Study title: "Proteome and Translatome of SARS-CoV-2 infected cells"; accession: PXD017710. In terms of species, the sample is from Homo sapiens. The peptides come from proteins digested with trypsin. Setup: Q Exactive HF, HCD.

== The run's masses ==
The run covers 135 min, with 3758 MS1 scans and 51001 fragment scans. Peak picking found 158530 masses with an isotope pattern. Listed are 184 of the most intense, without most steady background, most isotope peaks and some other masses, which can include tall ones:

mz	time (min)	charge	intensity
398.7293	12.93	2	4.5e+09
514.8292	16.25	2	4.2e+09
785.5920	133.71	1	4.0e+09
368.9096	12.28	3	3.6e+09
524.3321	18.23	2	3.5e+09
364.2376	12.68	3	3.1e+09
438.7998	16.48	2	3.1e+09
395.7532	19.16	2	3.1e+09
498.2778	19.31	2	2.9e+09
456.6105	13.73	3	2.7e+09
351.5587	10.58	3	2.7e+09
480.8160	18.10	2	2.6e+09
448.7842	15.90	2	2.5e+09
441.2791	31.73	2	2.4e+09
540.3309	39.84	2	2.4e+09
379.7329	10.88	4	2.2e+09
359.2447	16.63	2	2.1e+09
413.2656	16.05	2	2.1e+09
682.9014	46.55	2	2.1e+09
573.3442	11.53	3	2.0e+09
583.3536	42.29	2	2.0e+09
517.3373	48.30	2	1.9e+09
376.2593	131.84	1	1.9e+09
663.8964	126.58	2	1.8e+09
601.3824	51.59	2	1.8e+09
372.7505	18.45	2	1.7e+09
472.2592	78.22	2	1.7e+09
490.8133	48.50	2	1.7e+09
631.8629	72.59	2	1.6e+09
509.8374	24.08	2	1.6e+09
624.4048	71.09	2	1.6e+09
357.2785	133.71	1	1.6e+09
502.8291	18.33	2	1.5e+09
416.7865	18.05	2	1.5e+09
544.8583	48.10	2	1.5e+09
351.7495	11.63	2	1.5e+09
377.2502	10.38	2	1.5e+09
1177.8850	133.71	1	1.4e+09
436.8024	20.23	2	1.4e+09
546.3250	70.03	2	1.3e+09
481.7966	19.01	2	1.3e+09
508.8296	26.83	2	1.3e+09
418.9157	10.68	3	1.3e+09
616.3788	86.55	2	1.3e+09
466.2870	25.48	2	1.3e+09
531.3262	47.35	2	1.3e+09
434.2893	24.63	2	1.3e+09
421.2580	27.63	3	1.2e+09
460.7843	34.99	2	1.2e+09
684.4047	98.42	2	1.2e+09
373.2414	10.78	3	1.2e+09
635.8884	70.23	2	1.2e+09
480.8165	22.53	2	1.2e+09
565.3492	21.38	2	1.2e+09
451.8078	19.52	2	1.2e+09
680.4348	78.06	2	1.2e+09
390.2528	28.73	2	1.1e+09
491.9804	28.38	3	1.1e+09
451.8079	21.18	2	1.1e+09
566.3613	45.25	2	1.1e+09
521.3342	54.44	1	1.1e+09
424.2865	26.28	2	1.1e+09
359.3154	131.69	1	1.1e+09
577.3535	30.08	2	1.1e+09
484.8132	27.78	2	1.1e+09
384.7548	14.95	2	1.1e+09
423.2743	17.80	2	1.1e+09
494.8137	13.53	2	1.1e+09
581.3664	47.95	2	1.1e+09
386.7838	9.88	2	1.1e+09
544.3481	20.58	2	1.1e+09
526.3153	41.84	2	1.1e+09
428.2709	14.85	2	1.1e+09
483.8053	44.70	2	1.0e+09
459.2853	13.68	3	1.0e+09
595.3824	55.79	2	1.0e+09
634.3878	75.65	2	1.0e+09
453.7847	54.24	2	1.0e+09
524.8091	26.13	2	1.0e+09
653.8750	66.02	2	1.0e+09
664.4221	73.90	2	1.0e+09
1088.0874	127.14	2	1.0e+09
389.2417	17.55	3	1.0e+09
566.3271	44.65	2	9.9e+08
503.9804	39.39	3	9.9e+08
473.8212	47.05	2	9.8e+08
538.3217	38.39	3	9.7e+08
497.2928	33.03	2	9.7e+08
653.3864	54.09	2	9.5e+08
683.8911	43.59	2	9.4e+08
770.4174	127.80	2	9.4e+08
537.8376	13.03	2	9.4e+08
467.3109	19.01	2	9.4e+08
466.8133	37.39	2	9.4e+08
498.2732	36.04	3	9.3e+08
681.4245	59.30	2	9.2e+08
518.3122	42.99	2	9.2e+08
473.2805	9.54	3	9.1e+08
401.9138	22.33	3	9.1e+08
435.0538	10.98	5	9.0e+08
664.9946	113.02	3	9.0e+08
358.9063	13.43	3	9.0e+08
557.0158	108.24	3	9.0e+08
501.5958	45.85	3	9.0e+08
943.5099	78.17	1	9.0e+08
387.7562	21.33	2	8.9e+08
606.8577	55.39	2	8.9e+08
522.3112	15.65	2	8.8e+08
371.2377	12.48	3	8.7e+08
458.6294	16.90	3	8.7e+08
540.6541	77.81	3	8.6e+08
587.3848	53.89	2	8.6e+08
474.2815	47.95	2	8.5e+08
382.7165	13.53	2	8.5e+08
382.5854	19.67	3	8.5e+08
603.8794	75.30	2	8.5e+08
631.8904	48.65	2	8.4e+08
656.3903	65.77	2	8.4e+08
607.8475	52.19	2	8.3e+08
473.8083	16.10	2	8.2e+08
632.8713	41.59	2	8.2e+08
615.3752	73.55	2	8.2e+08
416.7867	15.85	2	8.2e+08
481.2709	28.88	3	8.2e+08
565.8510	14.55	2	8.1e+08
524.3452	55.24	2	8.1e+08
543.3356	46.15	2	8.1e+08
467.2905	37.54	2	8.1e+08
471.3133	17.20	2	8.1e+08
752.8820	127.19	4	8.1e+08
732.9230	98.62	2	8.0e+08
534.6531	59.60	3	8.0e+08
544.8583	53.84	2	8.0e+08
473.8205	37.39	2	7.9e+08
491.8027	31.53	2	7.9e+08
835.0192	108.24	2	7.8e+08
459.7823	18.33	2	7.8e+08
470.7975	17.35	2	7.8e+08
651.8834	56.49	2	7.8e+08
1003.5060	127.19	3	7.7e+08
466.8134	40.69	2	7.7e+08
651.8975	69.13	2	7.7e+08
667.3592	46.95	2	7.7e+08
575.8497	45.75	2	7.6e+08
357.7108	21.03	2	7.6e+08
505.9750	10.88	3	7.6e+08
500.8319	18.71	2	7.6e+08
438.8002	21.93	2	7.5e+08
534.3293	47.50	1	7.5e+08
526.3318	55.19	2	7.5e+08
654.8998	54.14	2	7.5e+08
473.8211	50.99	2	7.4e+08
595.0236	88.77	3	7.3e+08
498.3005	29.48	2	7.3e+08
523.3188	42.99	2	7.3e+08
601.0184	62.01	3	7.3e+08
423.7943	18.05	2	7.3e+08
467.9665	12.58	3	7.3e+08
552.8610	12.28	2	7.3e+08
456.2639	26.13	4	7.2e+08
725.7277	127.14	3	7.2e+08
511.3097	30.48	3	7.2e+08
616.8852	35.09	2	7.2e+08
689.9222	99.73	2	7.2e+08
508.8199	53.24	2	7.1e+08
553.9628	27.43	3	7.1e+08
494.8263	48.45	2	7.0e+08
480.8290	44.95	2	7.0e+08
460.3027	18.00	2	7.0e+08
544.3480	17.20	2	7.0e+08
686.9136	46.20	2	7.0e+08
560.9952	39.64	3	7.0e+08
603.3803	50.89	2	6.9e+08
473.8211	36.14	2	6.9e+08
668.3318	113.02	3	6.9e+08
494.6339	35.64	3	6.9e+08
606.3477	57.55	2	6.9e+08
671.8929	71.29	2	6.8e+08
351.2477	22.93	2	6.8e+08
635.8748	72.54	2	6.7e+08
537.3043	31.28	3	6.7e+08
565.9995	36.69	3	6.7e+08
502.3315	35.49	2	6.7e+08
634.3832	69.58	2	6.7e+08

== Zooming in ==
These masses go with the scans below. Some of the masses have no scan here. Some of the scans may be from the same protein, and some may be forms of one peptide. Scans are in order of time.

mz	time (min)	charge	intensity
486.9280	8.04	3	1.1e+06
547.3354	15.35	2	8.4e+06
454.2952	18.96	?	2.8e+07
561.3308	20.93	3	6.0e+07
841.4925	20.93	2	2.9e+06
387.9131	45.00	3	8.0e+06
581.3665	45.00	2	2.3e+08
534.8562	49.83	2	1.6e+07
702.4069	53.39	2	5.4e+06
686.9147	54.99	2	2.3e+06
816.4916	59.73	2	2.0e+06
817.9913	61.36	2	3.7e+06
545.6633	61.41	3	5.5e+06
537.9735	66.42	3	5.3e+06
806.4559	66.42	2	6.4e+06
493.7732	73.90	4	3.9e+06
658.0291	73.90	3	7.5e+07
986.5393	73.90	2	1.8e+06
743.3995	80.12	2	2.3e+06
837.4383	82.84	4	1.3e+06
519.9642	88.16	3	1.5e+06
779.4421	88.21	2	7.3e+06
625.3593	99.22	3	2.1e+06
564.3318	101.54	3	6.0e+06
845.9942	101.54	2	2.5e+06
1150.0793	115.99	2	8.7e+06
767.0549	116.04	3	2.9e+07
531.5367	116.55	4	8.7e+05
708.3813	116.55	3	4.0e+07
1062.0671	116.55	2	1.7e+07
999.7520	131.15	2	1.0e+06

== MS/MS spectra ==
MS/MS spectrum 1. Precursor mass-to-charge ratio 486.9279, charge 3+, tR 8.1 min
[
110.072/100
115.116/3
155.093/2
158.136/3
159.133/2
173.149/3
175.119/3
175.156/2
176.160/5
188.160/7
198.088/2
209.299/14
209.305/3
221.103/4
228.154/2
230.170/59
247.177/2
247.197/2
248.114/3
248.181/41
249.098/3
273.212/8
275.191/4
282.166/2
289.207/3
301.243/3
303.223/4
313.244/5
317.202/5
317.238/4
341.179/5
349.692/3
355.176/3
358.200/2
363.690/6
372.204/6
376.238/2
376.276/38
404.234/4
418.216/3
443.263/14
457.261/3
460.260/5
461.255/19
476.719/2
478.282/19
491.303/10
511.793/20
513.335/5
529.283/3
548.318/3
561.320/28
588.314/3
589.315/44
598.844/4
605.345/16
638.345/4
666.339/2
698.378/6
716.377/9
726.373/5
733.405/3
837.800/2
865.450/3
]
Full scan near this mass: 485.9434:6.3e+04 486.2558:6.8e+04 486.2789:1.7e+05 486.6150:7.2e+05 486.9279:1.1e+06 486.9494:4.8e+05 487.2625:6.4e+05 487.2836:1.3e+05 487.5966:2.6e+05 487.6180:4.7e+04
Explained peaks: y1 +K[TMT6plex] (376.276), y2 +D (491.303), y3 +N (605.345), y4 +Q (733.405), b1 +[TMT6plex]-S (317.202), b2 +S (404.234), b3 +G (461.255), b4 +Q (589.315), b5 +H (726.373), b5(2+) (363.690), y3-NH3 (588.314), y4-NH3 (716.377), y4-H2O(2+) (358.200), b5-NH3(2+) (355.176), a1 (289.207), a2 (376.238), a4 (561.320), a5 (698.378), H immonium (110.072), cleaved tag (230.170)
Ranked matches:
- [TMT6plex]-SSGQHQNDK[TMT6plex]	0.99
Source protein: Basigin (BSG, P35613)

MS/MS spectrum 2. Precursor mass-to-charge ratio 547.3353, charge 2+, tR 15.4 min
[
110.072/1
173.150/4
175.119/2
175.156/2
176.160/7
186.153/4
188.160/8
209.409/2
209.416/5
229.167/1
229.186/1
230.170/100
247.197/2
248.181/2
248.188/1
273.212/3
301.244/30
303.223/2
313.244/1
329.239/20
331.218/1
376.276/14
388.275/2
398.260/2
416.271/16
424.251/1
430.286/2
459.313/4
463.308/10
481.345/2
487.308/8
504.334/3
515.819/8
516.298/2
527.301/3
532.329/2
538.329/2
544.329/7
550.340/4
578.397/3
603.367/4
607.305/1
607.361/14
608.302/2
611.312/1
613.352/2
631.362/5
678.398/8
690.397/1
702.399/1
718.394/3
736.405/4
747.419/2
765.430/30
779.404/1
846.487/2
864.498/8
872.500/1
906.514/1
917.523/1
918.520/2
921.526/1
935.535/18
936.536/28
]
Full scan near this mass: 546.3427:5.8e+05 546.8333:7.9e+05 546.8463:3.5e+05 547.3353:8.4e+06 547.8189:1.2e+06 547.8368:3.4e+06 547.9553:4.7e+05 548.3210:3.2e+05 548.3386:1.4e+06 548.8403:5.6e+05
Explained peaks: y1 +K[TMT6plex] (376.276), y2 +S (463.308), y3 +S (550.340), y4 +G (607.361), y5 +A (678.398), y6 +S (765.430), b1 +[TMT6plex]-V (329.239), b2 +S (416.271), b3 +A (487.308), b4 +G (544.329), b5 +S (631.362), b6 +S (718.394), y3-H2O (532.329), y6-H2O (747.419), b2-H2O (398.260), b5-H2O (613.352), a1 (301.244), a2 (388.275), a3 (459.313), a5 (603.367), a6 (690.397), prec-H2O(2+) (538.329), cleaved tag (230.170)
Ranked matches:
- [TMT6plex]-VSAGSSK[TMT6plex]	0.99
Source protein: CLIP-associating protein 2 (CLASP2, O75122)

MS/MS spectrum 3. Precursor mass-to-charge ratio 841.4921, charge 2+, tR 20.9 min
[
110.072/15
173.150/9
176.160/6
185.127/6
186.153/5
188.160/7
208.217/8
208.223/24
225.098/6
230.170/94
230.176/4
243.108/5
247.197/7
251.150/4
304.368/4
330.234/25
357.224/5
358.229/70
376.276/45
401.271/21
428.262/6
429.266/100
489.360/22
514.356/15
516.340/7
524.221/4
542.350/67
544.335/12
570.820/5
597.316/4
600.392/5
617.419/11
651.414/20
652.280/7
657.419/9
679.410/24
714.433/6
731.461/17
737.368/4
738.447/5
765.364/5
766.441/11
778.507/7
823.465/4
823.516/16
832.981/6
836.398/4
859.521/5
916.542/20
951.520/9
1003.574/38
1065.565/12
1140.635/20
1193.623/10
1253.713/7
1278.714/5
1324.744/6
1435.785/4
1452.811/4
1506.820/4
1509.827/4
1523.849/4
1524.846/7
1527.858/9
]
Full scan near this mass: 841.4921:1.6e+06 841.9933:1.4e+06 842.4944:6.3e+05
Explained peaks: y1 +K[TMT6plex] (376.276), y2 +L (489.360), y3 +Q (617.419), y4 +N (731.461), y5 +Q (859.521), y6 +G (916.542), y7 +S (1003.574), y8 +H (1140.635), y8(2+) (570.820), y9 +L (1253.713), y10 +A (1324.744), b1 +[TMT6plex]-Q (358.229), b2 +A (429.266), b3 +L (542.350), b4 +H (679.410), b5 +S (766.441), b6 +G (823.465), b7 +Q (951.520), b8 +N (1065.565), b9 +Q (1193.623), b9(2+) (597.316), y3-NH3 (600.392), y4-NH3 (714.433), a1 (330.234), a2 (401.271), a3 (514.356), a4 (651.414), a5 (738.447), prec-NH3(2+) (832.981), int. AL (185.127), int. HS (225.098), int. QN (243.108), int. LH (251.150), H immonium (110.072), cleaved tag (230.170)
Ranked matches:
- [TMT6plex]-QALHSGQNQLK[TMT6plex]	0.99
Source protein: Delta-1-pyrroline-5-carboxylate synthase (ALDH18A1, P54886)

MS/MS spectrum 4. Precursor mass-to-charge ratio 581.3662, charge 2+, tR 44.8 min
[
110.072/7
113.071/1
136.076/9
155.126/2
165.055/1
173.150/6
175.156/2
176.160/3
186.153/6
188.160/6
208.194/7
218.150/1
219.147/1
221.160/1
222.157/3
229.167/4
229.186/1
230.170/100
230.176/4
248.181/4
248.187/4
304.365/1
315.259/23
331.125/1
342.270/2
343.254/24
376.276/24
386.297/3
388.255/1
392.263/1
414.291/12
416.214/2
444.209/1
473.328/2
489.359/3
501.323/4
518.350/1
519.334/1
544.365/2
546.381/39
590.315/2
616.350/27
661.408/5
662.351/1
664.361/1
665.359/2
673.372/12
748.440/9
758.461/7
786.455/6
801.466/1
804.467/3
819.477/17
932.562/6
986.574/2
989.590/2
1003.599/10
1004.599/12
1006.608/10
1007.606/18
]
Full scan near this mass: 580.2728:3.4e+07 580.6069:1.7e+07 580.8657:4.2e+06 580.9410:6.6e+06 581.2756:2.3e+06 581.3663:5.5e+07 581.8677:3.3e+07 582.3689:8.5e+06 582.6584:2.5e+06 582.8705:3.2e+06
Explained peaks: y1 +K[TMT6plex] (376.276), y2 +L (489.359), y3 +G (546.381), y4 +D (661.408), y5 +S (748.440), y6 +A (819.477), b1 +[TMT6plex]-I (343.254), b2 +A (414.291), b3 +S (501.323), b4 +D (616.350), b5 +G (673.372), b6 +L (786.455), y6-H2O (801.466), a1 (315.259), a2 (386.297), a3 (473.328), a6 (758.461), int. ASDG (331.125), cleaved tag (230.170)
Ranked matches:
- [TMT6plex]-IASDGLK[TMT6plex]	0.99
Source protein: Small ribosomal subunit protein eS1 (RPS3A, P61247)

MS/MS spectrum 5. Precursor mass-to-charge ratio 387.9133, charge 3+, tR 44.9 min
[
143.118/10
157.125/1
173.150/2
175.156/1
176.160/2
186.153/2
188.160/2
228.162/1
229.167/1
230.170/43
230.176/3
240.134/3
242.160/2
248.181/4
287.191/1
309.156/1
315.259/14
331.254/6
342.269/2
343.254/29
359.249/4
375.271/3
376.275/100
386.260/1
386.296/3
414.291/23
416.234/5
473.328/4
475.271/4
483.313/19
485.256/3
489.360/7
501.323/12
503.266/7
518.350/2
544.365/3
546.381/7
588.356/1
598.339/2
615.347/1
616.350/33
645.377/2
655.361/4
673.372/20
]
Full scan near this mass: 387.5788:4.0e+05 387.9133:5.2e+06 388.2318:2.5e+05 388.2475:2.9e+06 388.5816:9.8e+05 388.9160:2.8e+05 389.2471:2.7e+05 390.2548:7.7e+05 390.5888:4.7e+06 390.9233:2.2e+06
The same neutral mass as scan 4, at another charge and at about the same time. Recurring here: scan 4's b1, b2, b3, b4, b5, y1, y2 and y3.
Explained peaks: y1 +K[TMT6plex] (376.275), y2 +L (489.360), y3 +G (546.381), b1 +[TMT6plex]-I (343.254), b2 +A (414.291), b3 +S (501.323), b4 +D (616.350), b5 +G (673.372), y1-NH3 (359.249), b3-H2O (483.313), b4-H2O (598.339), b5-H2O (655.361), a1 (315.259), a2 (386.296), a3 (473.328), a4 (588.356), a5 (645.377), cleaved tag (230.170)
Ranked matches:
- [TMT6plex]-IASDGLK[TMT6plex]	0.60
- [TMT6plex]-GESLGIK[TMT6plex]	0.40
More than one peptide fits the precursor and some of the fragments.
Source protein: Small ribosomal subunit protein eS1 (RPS3A, P61247), if the peptide is right

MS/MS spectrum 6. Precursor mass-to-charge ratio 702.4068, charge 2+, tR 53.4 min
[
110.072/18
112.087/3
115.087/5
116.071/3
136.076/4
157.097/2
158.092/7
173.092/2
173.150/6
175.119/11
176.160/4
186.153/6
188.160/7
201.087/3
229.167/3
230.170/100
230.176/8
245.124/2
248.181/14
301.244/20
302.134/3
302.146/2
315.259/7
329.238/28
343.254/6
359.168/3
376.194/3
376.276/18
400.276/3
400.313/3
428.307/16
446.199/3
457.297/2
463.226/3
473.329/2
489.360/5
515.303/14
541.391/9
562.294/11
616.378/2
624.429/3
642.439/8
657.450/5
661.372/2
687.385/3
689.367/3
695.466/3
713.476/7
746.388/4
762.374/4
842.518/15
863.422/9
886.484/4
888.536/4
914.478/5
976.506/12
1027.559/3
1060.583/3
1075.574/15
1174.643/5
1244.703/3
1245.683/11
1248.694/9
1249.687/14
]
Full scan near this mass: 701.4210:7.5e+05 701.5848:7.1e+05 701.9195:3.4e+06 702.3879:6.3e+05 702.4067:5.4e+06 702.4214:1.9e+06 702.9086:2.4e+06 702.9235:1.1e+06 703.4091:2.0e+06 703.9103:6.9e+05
Explained peaks: y1 +R (175.119), y4 +GGS (376.194), y5 +S (463.226), y6 +V (562.294), y8 +AE (762.374), y9 +T (863.422), y10 +L (976.506), y11 +V (1075.574), b1 +[TMT6plex]-V (329.238), b2 +V (428.307), b3 +L (541.391), b4 +T (642.439), b5 +A (713.476), b6 +E (842.518), y1-NH3 (158.092), y2-NH3 (245.124), y3-NH3 (302.146), y4-NH3 (359.168), y5-NH3 (446.199), b4-H2O (624.429), b5-H2O (695.466), a1 (301.244), a2 (400.313), int. TAE (302.134), R-NH3 immonium (112.087), cleaved tag (230.170)
Ranked matches:
- [TMT6plex]-VVLTAEVSGGSR	0.99
Source protein: Sortilin (SORT1, Q99523)
Probably co-isolated: [TMT6plex]-LGDSSGPALK[TMT6plex] (2+, m/z 701.92): y1 (376.276), b2 (400.276), y2 (489.360), b3 (515.303), y4 (657.450), b5 (689.367), b6 (746.388), y7 (888.536), b8 (914.478), b9 (1027.559), y9 (1060.583)

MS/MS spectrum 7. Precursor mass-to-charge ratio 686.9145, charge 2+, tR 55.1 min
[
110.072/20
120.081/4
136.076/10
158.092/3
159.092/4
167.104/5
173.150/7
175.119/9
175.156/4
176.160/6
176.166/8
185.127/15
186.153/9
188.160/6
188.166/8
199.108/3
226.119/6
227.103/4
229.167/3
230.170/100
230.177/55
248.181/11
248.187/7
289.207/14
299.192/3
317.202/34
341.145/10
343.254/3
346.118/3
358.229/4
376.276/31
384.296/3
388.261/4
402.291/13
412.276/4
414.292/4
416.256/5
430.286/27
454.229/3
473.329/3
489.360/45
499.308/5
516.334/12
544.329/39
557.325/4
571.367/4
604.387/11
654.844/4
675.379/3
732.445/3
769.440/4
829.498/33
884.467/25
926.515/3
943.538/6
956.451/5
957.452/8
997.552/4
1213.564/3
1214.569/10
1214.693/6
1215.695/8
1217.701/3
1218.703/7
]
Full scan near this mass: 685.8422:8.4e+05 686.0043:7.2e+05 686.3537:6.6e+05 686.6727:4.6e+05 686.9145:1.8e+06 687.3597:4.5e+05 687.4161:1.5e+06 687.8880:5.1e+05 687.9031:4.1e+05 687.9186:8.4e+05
Explained peaks: y1 +K[TMT6plex] (376.276), y2 +I (489.360), y3 +D (604.387), y4 +Q (732.445), y5 +P (829.498), y6 +N (943.538), b1 +[TMT6plex]-S (317.202), b2 +L (430.286), b3 +N (544.329), b5 +PQ (769.440), b6 +D (884.467), b7 +I (997.552), y6-NH3 (926.515), b2-H2O (412.276), a1 (289.207), a2 (402.291), a3 (516.334), int. PQ (226.119), int. PQD (341.145), int. PQDI (454.229), cleaved tag (230.170)
Ranked matches:
- [TMT6plex]-SLNPQDIK[TMT6plex]	0.99
Source protein: EH domain-binding protein 1 (EHBP1, Q8NDI1)

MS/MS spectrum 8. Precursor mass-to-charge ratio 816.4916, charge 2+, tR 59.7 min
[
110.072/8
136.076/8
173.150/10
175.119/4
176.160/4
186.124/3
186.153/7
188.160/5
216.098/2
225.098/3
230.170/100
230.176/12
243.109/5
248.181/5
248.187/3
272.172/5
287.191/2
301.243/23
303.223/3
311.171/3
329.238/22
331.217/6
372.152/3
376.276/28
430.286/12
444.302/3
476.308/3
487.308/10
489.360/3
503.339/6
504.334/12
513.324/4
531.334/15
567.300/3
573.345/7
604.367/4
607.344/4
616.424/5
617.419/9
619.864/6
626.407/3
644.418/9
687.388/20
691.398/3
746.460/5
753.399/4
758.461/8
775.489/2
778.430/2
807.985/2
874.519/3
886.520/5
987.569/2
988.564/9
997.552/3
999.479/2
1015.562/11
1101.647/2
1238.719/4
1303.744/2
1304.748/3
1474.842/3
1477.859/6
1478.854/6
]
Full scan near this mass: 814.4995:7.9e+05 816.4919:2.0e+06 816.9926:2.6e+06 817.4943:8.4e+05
Explained peaks: y1 +K[TMT6plex] (376.276), y2 +Q (504.334), y3 +I (617.419), y4 +E (746.460), y5 +Q (874.519), y6 +N (988.564), y7 +I (1101.647), y9 +TT (1303.744), b1 +[TMT6plex]-V (329.238), b2 +T (430.286), b3 +T (531.334), b4 +I (644.418), b5 +N (758.461), b6 +Q (886.520), b7 +E (1015.562), y2-NH3 (487.308), b3-H2O (513.324), b4-H2O (626.407), b7-H2O (997.552), a1 (301.243), a3 (503.339), a4 (616.424), a7 (987.569), prec-NH3(2+) (807.985), int. NQ (243.109), int. NQE (372.152), cleaved tag (230.170), y9+i (1304.748)
Ranked matches:
- [TMT6plex]-VTTINQEIQK[TMT6plex]	0.99
Source protein: Kinetochore protein Nuf2 (NUF2, Q9BZD4)

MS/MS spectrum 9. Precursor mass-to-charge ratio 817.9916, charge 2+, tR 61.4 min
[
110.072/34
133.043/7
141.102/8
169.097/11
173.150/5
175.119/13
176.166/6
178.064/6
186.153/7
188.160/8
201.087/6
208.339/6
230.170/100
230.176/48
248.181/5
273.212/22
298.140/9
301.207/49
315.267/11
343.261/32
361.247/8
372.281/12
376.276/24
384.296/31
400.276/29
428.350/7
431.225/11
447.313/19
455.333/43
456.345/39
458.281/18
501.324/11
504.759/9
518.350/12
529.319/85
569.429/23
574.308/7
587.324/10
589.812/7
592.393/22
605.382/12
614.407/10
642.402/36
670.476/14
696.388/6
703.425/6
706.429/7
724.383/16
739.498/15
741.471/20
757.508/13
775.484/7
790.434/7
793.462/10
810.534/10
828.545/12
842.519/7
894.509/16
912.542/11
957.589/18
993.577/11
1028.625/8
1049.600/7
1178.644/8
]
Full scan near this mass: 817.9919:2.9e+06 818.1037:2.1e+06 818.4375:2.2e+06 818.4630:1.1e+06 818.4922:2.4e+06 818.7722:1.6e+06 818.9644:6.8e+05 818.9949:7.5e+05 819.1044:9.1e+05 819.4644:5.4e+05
Explained peaks: y1 +K[TMT6plex] (376.276), y2 +A (447.313), y3 +A (518.350), y4 +S (605.382), y5 +T (706.429), y6 +S (793.462), y7 +T (894.509), y8 +V (993.577), b1 +[TMT6plex]-A (301.207), b2 +V (400.276), b3 +E (529.319), b4 +I (642.402), b5 +V (741.471), b6 +T (842.519), a1 (273.212), a2 (372.281), a3 (501.324), a4 (614.407), cleaved tag (230.170)
Ranked matches:
- [TMT6plex]-AVEIVTSTSAAK[TMT6plex]	0.99
Source protein: Zinc finger protein 638 (ZNF638, Q14966)

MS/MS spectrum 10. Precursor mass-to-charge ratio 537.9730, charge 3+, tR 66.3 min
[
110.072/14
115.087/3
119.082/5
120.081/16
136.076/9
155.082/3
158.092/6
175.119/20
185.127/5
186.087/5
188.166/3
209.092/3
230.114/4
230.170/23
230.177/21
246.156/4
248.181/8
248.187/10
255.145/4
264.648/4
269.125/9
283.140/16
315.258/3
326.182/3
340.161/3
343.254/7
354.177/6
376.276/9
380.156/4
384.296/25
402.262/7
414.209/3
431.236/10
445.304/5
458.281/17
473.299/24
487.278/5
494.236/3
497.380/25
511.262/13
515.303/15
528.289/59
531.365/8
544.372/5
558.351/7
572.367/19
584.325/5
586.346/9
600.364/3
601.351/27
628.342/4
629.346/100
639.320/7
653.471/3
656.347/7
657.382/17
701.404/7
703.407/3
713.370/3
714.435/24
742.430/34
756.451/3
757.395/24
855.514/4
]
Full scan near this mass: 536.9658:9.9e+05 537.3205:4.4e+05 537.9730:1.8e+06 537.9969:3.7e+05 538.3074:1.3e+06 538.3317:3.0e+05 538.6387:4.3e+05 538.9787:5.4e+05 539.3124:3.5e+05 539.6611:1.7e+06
Explained peaks: y1 +R (175.119), y2 +A (246.156), y4 +GQ (431.236), y5 +P (528.289), y5(2+) (264.648), y6 +Q (656.347), y7 +T (757.395), b1 +[TMT6plex]-L (343.254), b2 +D (458.281), b3 +G (515.303), b4 +N (629.346), b5 +L (742.430), b6 +L (855.514), y1-NH3 (158.092), y4-NH3 (414.209), y5-NH3 (511.262), y6-NH3 (639.320), a1 (315.258), a4 (601.351), a5 (714.435), int. PG (155.082), int. GQ (186.087), int. TQ (230.114), int. QPG (283.140), int. PGQA (354.177), cleaved tag (230.170)
Ranked matches:
- [TMT6plex]-LDGNLLTQPGQAR	0.99
Source protein: Tubulin-specific chaperone D (TBCD, Q9BTW9)

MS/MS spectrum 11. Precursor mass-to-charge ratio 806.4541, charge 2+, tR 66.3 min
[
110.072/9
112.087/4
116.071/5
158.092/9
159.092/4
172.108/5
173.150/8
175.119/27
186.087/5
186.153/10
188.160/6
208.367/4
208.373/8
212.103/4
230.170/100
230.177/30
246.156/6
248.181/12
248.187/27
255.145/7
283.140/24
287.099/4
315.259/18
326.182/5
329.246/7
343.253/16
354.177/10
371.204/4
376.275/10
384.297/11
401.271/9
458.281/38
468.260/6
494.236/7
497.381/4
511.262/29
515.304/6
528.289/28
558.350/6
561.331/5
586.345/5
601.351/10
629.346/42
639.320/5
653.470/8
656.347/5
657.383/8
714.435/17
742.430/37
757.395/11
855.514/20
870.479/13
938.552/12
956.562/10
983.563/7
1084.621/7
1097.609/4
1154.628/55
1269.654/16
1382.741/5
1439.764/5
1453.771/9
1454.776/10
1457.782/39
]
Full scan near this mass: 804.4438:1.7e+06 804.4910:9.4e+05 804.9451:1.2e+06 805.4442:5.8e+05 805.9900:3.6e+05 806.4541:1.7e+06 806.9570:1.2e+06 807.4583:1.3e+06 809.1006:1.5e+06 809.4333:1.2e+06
Same neutral mass as scan 10, at another charge and at about the same time. The peaks in common include scan 10's b4, b5, b6, y1, y2, y5, y6 and y7.
Explained peaks: y1 +R (175.119), y2 +A (246.156), y5 +PGQ (528.289), y6 +Q (656.347), y7 +T (757.395), y8 +L (870.479), y9 +L (983.563), y10 +N (1097.609), y11 +G (1154.628), y12 +D (1269.654), b1 +[TMT6plex]-L (343.253), b2 +D (458.281), b3 +G (515.304), b4 +N (629.346), b5 +L (742.430), b6 +L (855.514), b7 +T (956.562), b8 +Q (1084.621), y1-NH3 (158.092), y5-NH3 (511.262), y6-NH3 (639.320), b7-H2O (938.552), a1 (315.259), a4 (601.351), a5 (714.435), int. GQ (186.087), int. QPG (283.140), int. DGN (287.099), int. PGQA (354.177), R-NH3 immonium (112.087), cleaved tag (230.170)
Ranked matches:
- [TMT6plex]-LDGNLLTQPGQAR	0.99
Source protein: Tubulin-specific chaperone D (TBCD, Q9BTW9)

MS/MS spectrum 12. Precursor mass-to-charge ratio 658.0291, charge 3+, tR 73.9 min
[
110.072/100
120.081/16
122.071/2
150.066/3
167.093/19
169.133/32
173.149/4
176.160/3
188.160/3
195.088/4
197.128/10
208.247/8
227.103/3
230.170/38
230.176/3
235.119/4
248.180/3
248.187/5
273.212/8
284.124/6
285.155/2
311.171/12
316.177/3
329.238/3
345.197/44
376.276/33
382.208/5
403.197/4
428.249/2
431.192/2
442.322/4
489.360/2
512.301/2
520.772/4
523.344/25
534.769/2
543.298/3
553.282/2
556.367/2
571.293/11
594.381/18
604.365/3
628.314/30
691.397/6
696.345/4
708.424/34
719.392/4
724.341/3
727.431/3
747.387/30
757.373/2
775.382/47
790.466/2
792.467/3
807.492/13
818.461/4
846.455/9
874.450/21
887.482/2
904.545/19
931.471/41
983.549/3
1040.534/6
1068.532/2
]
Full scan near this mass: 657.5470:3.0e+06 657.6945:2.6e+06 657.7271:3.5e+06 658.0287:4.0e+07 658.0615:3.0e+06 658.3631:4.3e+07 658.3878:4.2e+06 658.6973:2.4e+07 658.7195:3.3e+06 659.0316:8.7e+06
Explained peaks: y1 +K[TMT6plex] (376.276), y2 +F (523.344), y3 +A (594.381), y4 +N (708.424), y5 +V (807.492), y6 +P (904.545), b1 +[TMT6plex]-D (345.197), b3 +PE (571.293), b4 +G (628.314), b5 +F (775.382), b6 +V (874.450), b7 +G (931.471), b8 +H (1068.532), b8(2+) (534.769), y4-NH3 (691.397), y5-NH3 (790.466), b3-H2O (553.282), b5-H2O (757.373), a3 (543.298), a5 (747.387), a6 (846.455), a8 (1040.534), int. GH-CO (167.093), int. PV-CO (169.133), int. GH (195.088), int. PV (197.128), int. PE (227.103), int. HP (235.119), int. PEG (284.124), int. VNA (285.155), int. PVN (311.171), int. PVNA (382.208), int. PEGF (431.192), H immonium (110.072), F immonium (120.081), cleaved tag (230.170)
Ranked matches:
- [TMT6plex]-DPEGFVGHPVNAFK[TMT6plex]	0.99
Source protein: Prolyl 4-hydroxylase subunit alpha-1 (P4HA1, P13674)

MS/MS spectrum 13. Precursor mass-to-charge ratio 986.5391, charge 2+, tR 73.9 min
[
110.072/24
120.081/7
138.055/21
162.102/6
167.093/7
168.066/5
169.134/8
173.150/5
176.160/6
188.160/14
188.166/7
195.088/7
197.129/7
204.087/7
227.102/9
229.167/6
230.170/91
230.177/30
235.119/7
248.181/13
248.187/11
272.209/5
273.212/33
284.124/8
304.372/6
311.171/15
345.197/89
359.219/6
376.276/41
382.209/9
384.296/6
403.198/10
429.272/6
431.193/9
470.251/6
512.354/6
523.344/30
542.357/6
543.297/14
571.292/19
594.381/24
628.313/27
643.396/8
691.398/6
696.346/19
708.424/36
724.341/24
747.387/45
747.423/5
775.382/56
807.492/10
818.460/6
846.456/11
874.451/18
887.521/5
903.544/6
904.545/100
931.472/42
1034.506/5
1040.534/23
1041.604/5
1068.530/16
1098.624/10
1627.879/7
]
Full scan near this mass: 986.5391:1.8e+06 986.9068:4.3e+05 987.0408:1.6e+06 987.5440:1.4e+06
The same neutral mass as scan 12, in a different charge state and at about the same time. Recurring here: scan 12's b7, b8, y1, y2, y3, y4, y5 and y6.
Explained peaks: y1 +K[TMT6plex] (376.276), y2 +F (523.344), y3 +A (594.381), y4 +N (708.424), y5 +V (807.492), y6 +P (904.545), y7 +H (1041.604), y8 +G (1098.624), y13 (1627.879), b1 +[TMT6plex]-D (345.197), b3 +PE (571.292), b4 +G (628.313), b5 +F (775.382), b6 +V (874.451), b7 +G (931.472), b8 +H (1068.530), y4-NH3 (691.398), y6-NH3 (887.521), a3 (543.297), a5 (747.387), a6 (846.456), a8 (1040.534), int. GH-CO (167.093), int. PV-CO (169.134), int. GH (195.088), int. PV (197.129), int. PE (227.102), int. HP (235.119), int. PEG (284.124), int. PVN (311.171), int. PVNA (382.209), int. PEGF (431.193), H immonium (110.072), F immonium (120.081), cleaved tag (230.170)
Ranked matches:
- [TMT6plex]-DPEGFVGHPVNAFK[TMT6plex]	0.99
Source protein: Prolyl 4-hydroxylase subunit alpha-1 (P4HA1, P13674)

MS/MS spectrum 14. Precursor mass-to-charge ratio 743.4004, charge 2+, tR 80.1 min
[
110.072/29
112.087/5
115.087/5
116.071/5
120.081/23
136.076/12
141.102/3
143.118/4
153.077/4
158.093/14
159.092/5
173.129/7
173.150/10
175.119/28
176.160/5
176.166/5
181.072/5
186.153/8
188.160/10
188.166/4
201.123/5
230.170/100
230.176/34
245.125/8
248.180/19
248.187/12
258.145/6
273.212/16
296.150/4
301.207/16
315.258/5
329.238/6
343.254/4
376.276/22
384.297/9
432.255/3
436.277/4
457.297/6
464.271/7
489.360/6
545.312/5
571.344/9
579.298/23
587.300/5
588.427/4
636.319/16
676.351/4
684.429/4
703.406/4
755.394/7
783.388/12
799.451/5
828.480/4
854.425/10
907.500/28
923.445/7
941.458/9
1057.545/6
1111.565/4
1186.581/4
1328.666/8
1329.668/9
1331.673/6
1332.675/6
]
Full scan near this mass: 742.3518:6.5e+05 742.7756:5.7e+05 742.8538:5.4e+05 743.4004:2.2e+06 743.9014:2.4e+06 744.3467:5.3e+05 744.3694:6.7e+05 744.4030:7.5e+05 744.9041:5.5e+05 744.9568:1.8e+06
Explained peaks: y1 +R (175.119), y4 +GIS (432.255), y7 +ASI (703.406), y9 +GF (907.500), b1 +[TMT6plex]-A (301.207), b2 +Y (464.271), b3 +D (579.298), b4 +G (636.319), b5 +F (783.388), b6 +A (854.425), b7 +S (941.458), b9 +IG (1111.565), y1-NH3 (158.093), y2-NH3 (245.125), b7-H2O (923.445), a1 (273.212), a2 (436.277), a5 (755.394), int. SIG (258.145), R-NH3 immonium (112.087), F immonium (120.081), Y immonium (136.076), cleaved tag (230.170)
Ranked matches:
- [TMT6plex]-AYDGFASIGISR	0.99
Source protein: EH domain-binding protein 1 (EHBP1, Q8NDI1)

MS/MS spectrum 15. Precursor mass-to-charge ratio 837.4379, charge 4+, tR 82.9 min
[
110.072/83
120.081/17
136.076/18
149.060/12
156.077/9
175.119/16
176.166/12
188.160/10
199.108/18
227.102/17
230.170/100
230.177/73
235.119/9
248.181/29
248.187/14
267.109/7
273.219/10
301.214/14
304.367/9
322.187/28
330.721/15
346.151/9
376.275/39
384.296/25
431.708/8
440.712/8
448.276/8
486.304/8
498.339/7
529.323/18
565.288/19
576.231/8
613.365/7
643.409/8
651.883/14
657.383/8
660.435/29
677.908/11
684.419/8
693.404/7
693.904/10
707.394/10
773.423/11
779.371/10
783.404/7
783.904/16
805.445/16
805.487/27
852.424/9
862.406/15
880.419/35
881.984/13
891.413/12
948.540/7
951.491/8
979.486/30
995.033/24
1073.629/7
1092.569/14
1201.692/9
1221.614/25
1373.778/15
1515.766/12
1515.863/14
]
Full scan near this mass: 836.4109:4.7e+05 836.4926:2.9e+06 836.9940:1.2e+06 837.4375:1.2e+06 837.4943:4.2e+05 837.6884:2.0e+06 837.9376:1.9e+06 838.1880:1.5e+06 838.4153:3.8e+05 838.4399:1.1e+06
Explained peaks: y1 +K[TMT6plex] (376.275), y3 +QR (660.435), y3(2+) (330.721), y7 (1073.629), y8 +Q (1201.692), y13(2+) (881.984), y15(2+) +PE (995.033), b2 +[TMT6plex]-FA (448.276), b5 +C[Carbamidomethyl]NG (779.371), b6 +T (880.419), b7 +V (979.486), b8 +I (1092.569), b9 +E (1221.614), y3-NH3 (643.409), b6-H2O (862.406), a6 (852.424), a7 (951.491), int. PEYGE (576.231), H immonium (110.072), F immonium (120.081), Y immonium (136.076), cleaved tag (230.170)
Ranked matches:
- [TMT6plex]-FAC[Carbamidomethyl]NGTVIEHPEYGEVIQLQGDQRK[TMT6plex]	0.99
Source protein: Eukaryotic translation initiation factor 1b (EIF1B, O60739) (or a close relative)

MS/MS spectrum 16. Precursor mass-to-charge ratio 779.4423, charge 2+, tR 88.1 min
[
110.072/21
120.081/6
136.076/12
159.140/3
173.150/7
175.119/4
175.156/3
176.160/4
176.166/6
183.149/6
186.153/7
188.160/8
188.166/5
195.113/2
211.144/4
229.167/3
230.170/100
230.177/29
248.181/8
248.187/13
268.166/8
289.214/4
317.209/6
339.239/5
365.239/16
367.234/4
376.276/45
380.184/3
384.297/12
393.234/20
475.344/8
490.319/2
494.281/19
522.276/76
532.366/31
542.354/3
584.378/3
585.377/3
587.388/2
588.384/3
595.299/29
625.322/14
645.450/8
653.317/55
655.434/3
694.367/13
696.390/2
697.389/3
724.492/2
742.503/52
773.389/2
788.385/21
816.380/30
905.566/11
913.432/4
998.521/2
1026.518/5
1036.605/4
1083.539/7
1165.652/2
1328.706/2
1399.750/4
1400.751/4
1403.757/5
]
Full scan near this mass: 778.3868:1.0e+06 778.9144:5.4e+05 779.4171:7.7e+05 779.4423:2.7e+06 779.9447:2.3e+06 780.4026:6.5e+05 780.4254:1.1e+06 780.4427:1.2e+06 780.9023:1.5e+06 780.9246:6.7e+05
Explained peaks: y1 +K[TMT6plex] (376.276), y2 +V (475.344), y3 +G (532.366), y4 +L (645.450), y5 +P (742.503), y6 +Y (905.566), y7 +M (1036.605), y8 +E (1165.652), b1 +[TMT6plex]-Y (393.234), b2 +E (522.276), b3 +M (653.317), b4 +Y (816.380), b5 +P (913.432), b6 +L (1026.518), b7 +G (1083.539), a1 (365.239), a2 (494.281), a3 (625.322), a4 (788.385), a6 (998.521), int. PL-CO (183.149), int. PL (211.144), int. PLG (268.166), int. PLGV (367.234), Y immonium (136.076), cleaved tag (230.170)
Ranked matches:
- [TMT6plex]-YEMYPLGVK[TMT6plex]	0.99
Source protein: D-beta-hydroxybutyrate dehydrogenase, mitochondrial (BDH1, Q02338)

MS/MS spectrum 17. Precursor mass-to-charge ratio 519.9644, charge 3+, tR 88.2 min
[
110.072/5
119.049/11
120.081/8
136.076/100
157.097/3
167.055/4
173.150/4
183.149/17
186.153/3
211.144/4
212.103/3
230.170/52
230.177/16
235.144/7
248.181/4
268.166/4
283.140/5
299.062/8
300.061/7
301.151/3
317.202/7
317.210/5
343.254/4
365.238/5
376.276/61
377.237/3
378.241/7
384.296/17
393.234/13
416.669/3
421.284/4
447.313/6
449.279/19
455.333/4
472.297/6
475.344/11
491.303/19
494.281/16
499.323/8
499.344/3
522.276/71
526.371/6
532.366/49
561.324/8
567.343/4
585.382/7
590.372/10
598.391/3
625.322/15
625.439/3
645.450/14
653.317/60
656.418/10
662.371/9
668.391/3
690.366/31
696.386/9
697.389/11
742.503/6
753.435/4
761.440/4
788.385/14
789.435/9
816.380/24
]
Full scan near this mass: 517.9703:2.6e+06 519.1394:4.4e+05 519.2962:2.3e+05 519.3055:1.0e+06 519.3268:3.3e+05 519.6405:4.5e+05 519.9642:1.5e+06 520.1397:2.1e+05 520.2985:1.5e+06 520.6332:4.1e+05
Same neutral mass as scan 16, in a different charge state and at about the same time. Shared peaks include scan 16's b2, b3, b4, y1, y2, y3, y4 and y5.
Explained peaks: y1 +K[TMT6plex] (376.276), y2 +V (475.344), y3 +G (532.366), y4 +L (645.450), y5 +P (742.503), b1 +[TMT6plex]-Y (393.234), b2 +E (522.276), b3 +M (653.317), b4 +Y (816.380), a1 (365.238), a2 (494.281), a3 (625.322), a4 (788.385), int. GV (157.097), int. PL-CO (183.149), int. PL (211.144), int. PLG (268.166), Y immonium (136.076), cleaved tag (230.170)
Ranked matches:
- [TMT6plex]-YEMYPLGVK[TMT6plex]	0.99
Source protein: D-beta-hydroxybutyrate dehydrogenase, mitochondrial (BDH1, Q02338)

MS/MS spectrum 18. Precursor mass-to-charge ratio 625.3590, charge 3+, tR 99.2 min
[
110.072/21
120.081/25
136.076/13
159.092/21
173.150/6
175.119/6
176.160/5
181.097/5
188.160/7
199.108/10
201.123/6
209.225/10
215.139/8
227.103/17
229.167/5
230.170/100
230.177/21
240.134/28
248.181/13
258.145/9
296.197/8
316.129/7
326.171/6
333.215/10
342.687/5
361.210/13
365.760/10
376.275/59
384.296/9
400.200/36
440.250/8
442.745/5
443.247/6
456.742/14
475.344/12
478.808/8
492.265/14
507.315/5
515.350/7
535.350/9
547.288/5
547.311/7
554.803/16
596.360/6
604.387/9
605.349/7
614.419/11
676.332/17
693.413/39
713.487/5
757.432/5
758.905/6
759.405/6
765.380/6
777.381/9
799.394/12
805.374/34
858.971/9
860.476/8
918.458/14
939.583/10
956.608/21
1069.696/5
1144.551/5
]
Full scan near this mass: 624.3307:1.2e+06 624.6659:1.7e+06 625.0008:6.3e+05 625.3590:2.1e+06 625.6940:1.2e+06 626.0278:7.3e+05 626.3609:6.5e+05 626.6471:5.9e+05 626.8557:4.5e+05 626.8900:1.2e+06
Explained peaks: y1 +K[TMT6plex] (376.275), y4(2+) +VVR (365.760), y6 +PE (956.608), y6(2+) (478.808), y7 +L (1069.696), y7(2+) (535.350), y10(2+) +WEE (757.432), b1 +[TMT6plex]-M (361.210), b2 +W (547.288), b3 +E (676.332), b4 +E (805.374), b5 +L (918.458), b7 +PE (1144.551), y2-NH3 (515.350), y3-NH3 (614.419), y4-NH3 (713.487), y6-NH3 (939.583), a1 (333.215), a4 (777.381), int. PEV (326.171), W immonium (159.092), cleaved tag (230.170)
Ranked matches:
- [TMT6plex]-MWEELPEVVRK[TMT6plex]	0.99
Source protein: D-beta-hydroxybutyrate dehydrogenase, mitochondrial (BDH1, Q02338)

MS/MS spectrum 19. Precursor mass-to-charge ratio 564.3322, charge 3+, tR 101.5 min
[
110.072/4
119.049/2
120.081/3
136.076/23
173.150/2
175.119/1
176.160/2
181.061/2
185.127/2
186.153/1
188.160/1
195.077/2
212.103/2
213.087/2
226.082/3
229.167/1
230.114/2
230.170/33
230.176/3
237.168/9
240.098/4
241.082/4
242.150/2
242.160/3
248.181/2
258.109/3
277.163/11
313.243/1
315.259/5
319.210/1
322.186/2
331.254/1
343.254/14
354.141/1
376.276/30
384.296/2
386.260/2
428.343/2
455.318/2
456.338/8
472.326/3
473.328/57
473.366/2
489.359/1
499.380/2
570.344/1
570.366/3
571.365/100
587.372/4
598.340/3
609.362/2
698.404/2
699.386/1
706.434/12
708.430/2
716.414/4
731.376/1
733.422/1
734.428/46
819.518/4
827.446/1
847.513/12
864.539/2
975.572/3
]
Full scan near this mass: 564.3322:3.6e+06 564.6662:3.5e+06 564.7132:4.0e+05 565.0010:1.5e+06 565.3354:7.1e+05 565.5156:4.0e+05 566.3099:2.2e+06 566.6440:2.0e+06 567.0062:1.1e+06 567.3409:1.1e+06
Explained peaks: y1 +K[TMT6plex] (376.276), y2 +P (473.328), y2(2+) (237.168), y3 +N (587.372), y4 +E (716.414), b1 +[TMT6plex]-L (343.254), b2 +L (456.338), b3 +D (571.365), b4 +Y (734.428), b5 +L (847.513), b6 +Q (975.572), y2-H2O (455.318), y3-NH3 (570.344), y4-H2O (698.404), y4-NH3 (699.386), y5-NH3 (827.446), a1 (315.259), a2 (428.343), a4 (706.434), a5 (819.518), int. NP (212.103), int. QE-CO (230.114), int. QE-H2O (240.098), int. LQ (242.150), int. QE (258.109), Y immonium (136.076), cleaved tag (230.170)
Ranked matches:
- [TMT6plex]-LLDYLQENPK[TMT6plex]	0.99
Source protein: B-cell lymphoma/leukemia 10 (BCL10, O95999)

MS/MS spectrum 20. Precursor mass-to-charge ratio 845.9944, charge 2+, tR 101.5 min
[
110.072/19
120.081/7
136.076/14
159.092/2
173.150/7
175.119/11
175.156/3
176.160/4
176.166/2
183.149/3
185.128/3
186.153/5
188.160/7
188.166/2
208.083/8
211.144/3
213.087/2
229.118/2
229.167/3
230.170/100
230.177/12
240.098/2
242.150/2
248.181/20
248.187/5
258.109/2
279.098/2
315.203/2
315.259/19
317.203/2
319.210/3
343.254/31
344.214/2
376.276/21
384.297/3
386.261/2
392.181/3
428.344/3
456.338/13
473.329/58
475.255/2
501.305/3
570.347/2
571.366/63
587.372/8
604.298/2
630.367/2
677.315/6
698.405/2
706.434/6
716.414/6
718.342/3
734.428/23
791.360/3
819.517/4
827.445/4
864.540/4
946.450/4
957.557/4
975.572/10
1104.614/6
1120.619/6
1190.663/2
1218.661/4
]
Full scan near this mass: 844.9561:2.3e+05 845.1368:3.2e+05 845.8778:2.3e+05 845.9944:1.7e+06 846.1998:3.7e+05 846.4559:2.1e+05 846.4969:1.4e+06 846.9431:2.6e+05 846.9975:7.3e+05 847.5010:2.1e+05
Same neutral mass as scan 19, at another charge and at about the same time. Shared peaks include scan 19's b2, b3, b4, b6, y1, y2, y3 and y4.
Explained peaks: y1 +K[TMT6plex] (376.276), y2 +P (473.329), y3 +N (587.372), y4 +E (716.414), y6 +LQ (957.557), y7 +Y (1120.619), b1 +[TMT6plex]-L (343.254), b2 +L (456.338), b3 +D (571.366), b4 +Y (734.428), b6 +LQ (975.572), b7 +E (1104.614), b8 +N (1218.661), y3-NH3 (570.347), y4-H2O (698.405), y5-NH3 (827.445), a1 (315.259), a2 (428.344), a4 (706.434), a8 (1190.663), int. LD (229.118), int. QE-H2O (240.098), int. LQ (242.150), int. QE (258.109), int. DY (279.098), int. LDY (392.181), Y immonium (136.076), cleaved tag (230.170)
Ranked matches:
- [TMT6plex]-LLDYLQENPK[TMT6plex]	0.99
Source protein: B-cell lymphoma/leukemia 10 (BCL10, O95999)

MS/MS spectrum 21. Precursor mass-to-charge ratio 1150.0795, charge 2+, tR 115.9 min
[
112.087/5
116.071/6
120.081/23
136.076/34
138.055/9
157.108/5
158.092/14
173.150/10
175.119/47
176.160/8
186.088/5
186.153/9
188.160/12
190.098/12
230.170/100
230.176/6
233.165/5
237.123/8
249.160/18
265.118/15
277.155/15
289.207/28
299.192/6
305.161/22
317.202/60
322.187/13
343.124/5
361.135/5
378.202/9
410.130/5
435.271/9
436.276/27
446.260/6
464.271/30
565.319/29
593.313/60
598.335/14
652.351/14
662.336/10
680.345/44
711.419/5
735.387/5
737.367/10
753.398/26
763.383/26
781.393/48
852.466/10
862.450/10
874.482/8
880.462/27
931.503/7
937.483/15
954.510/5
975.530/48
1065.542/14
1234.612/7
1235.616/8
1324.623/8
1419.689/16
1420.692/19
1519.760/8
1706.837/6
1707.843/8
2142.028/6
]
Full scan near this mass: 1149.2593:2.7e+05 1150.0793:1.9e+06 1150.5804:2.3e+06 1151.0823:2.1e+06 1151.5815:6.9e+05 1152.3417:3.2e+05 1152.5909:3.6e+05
Explained peaks: y1 +R (175.119), y2 +F (322.187), y3 +I (435.271), y4 +Y (598.335), y5 +I (711.419), y6 +Y (874.482), y7 +T (975.530), y10 +GSD (1234.612), y12 +GQ (1419.689), y15 +STV (1706.837), b1 +[TMT6plex]-S (317.202), b2 +F (464.271), b3 +E (593.313), b4 +S (680.345), b5 +T (781.393), b6 +V (880.462), b7 +G (937.483), b8 +Q (1065.542), b11 +GSD (1324.623), y1-H2O (157.108), y1-NH3 (158.092), y2-NH3 (305.161), b2-H2O (446.260), b4-H2O (662.336), b5-H2O (763.383), b6-H2O (862.450), a1 (289.207), a2 (436.276), a3 (565.319), a4 (652.351), a5 (753.398), a6 (852.466), int. GQ (186.088), int. TY-CO (237.123), int. YI-CO (249.160), int. TY (265.118), int. YI (277.155), int. GSDT (361.135), int. TYI (378.202), R-NH3 immonium (112.087), F immonium (120.081), Y immonium (136.076), cleaved tag (230.170), y10+i (1235.616), y12+i (1420.692), y15+i (1707.843)
Ranked matches:
- [TMT6plex]-SFESTVGQGSDTYIYIFR	0.99
Source protein: Cation-dependent mannose-6-phosphate receptor (M6PR, P20645)

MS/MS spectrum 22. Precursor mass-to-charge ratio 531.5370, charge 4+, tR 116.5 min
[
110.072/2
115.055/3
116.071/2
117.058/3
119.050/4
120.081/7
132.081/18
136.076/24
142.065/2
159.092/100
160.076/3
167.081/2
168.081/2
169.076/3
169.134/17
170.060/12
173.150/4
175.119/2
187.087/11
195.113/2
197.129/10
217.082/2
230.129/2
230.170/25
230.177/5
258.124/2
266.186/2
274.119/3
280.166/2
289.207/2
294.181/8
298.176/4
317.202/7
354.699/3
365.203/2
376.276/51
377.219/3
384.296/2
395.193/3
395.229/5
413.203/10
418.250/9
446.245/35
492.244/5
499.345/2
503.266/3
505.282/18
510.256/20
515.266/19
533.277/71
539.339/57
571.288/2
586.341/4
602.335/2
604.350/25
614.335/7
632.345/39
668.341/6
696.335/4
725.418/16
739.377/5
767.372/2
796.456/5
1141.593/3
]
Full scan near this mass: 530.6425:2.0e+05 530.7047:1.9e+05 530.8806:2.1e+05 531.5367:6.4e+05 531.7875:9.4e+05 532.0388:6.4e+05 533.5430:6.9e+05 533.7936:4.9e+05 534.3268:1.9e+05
Explained peaks: y1 +K[TMT6plex] (376.276), y2 +Y (539.339), y3 +W (725.418), y4 +A (796.456), b1 +[TMT6plex]-S (317.202), b2 +E (446.245), b3 +S (533.277), b4 +V (632.345), b9 (1141.593), y3-NH3(2+) (354.699), b3-H2O (515.266), b4-H2O (614.335), a1 (289.207), a2 (418.250), a3 (505.282), a4 (604.350), int. VP-CO (169.134), int. PP (195.113), int. VP (197.129), int. ES (217.082), int. WA-CO (230.129), int. WA (258.124), int. PVT-H2O (280.166), int. VPP (294.181), int. PVT (298.176), int. PPVT (395.229), int. ESVP (413.203), int. PPVTD (510.256), int. PPVTDW (696.335), Y immonium (136.076), W immonium (159.092), cleaved tag (230.170)
Ranked matches:
- [TMT6plex]-SESVPPVTDWAWYK[TMT6plex]	0.99
Source protein: Basigin (BSG, P35613)

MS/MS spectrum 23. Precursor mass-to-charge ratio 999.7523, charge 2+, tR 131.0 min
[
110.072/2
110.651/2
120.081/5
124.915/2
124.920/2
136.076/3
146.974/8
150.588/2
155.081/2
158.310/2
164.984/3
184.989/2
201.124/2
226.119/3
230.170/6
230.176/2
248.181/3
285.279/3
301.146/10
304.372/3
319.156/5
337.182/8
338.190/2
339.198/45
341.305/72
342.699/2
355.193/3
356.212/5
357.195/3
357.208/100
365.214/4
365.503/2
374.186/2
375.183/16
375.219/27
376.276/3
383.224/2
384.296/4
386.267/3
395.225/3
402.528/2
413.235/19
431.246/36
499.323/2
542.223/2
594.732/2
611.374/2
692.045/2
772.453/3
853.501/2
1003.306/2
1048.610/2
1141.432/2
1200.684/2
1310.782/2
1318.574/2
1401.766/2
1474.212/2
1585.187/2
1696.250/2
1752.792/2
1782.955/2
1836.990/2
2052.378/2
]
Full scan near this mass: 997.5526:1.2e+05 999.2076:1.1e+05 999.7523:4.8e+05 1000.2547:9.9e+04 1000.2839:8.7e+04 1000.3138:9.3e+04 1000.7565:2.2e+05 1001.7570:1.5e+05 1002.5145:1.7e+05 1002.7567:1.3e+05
Explained peaks: none made
Ranked matches: no peptide assigned

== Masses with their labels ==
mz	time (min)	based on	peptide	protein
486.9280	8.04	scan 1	[TMT6plex]-SSGQHQNDK[TMT6plex]	BSG
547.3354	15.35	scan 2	[TMT6plex]-VSAGSSK[TMT6plex]	CLASP2
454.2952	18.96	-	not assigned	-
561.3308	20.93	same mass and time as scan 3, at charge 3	[TMT6plex]-QALHSGQNQLK[TMT6plex]	ALDH18A1
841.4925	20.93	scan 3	[TMT6plex]-QALHSGQNQLK[TMT6plex]	ALDH18A1
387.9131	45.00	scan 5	[TMT6plex]-IASDGLK[TMT6plex] (uncertain)	RPS3A, if the peptide is right
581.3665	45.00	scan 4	[TMT6plex]-IASDGLK[TMT6plex]	RPS3A
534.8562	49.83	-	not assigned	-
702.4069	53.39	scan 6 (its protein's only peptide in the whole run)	[TMT6plex]-VVLTAEVSGGSR	SORT1 (rests on one peptide)
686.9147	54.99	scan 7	[TMT6plex]-SLNPQDIK[TMT6plex]	EHBP1
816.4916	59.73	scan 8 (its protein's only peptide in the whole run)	[TMT6plex]-VTTINQEIQK[TMT6plex]	NUF2 (rests on one peptide)
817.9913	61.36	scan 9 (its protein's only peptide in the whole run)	[TMT6plex]-AVEIVTSTSAAK[TMT6plex]	ZNF638 (rests on one peptide)
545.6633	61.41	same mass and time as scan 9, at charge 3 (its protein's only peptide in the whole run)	[TMT6plex]-AVEIVTSTSAAK[TMT6plex]	ZNF638 (rests on one peptide)
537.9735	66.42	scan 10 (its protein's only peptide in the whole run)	[TMT6plex]-LDGNLLTQPGQAR	TBCD (rests on one peptide)
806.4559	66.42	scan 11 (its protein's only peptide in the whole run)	[TMT6plex]-LDGNLLTQPGQAR	TBCD (rests on one peptide)
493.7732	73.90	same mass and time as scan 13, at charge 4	[TMT6plex]-DPEGFVGHPVNAFK[TMT6plex]	P4HA1
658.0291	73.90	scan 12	[TMT6plex]-DPEGFVGHPVNAFK[TMT6plex]	P4HA1
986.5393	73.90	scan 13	[TMT6plex]-DPEGFVGHPVNAFK[TMT6plex]	P4HA1
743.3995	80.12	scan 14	[TMT6plex]-AYDGFASIGISR	EHBP1
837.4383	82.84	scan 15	[TMT6plex]-FAC[Carbamidomethyl]NGTVIEHPEYGEVIQLQGDQRK[TMT6plex]	EIF1B (or a close relative)
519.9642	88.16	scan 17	[TMT6plex]-YEMYPLGVK[TMT6plex]	BDH1
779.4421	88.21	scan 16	[TMT6plex]-YEMYPLGVK[TMT6plex]	BDH1
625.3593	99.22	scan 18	[TMT6plex]-MWEELPEVVRK[TMT6plex]	BDH1
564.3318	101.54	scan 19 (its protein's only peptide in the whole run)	[TMT6plex]-LLDYLQENPK[TMT6plex]	BCL10 (rests on one peptide)
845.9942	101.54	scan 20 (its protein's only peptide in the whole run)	[TMT6plex]-LLDYLQENPK[TMT6plex]	BCL10 (rests on one peptide)
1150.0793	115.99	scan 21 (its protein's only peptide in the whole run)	[TMT6plex]-SFESTVGQGSDTYIYIFR	M6PR (rests on one peptide)
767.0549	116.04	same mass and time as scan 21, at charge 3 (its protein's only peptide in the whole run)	[TMT6plex]-SFESTVGQGSDTYIYIFR	M6PR (rests on one peptide)
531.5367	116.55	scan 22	[TMT6plex]-SESVPPVTDWAWYK[TMT6plex]	BSG
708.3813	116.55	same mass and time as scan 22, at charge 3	[TMT6plex]-SESVPPVTDWAWYK[TMT6plex]	BSG
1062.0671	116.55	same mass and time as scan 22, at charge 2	[TMT6plex]-SESVPPVTDWAWYK[TMT6plex]	BSG
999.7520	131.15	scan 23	not assigned	-

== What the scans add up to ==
- Scans 1 and 22: 2 peptides of Basigin (BSG, P35613). These scans cover residues 244-257 and 367-375 of its 385 residues.
- Scans 7 and 14: 2 peptides of EH domain-binding protein 1 (EHBP1, Q8NDI1). These scans cover residues 494-501 and 507-518 of its 1231 residues.
- Scans 16, 17 and 18: 2 peptides of D-beta-hydroxybutyrate dehydrogenase, mitochondrial (BDH1, Q02338). These scans cover residues 224-232 and 260-270 of its 343 residues.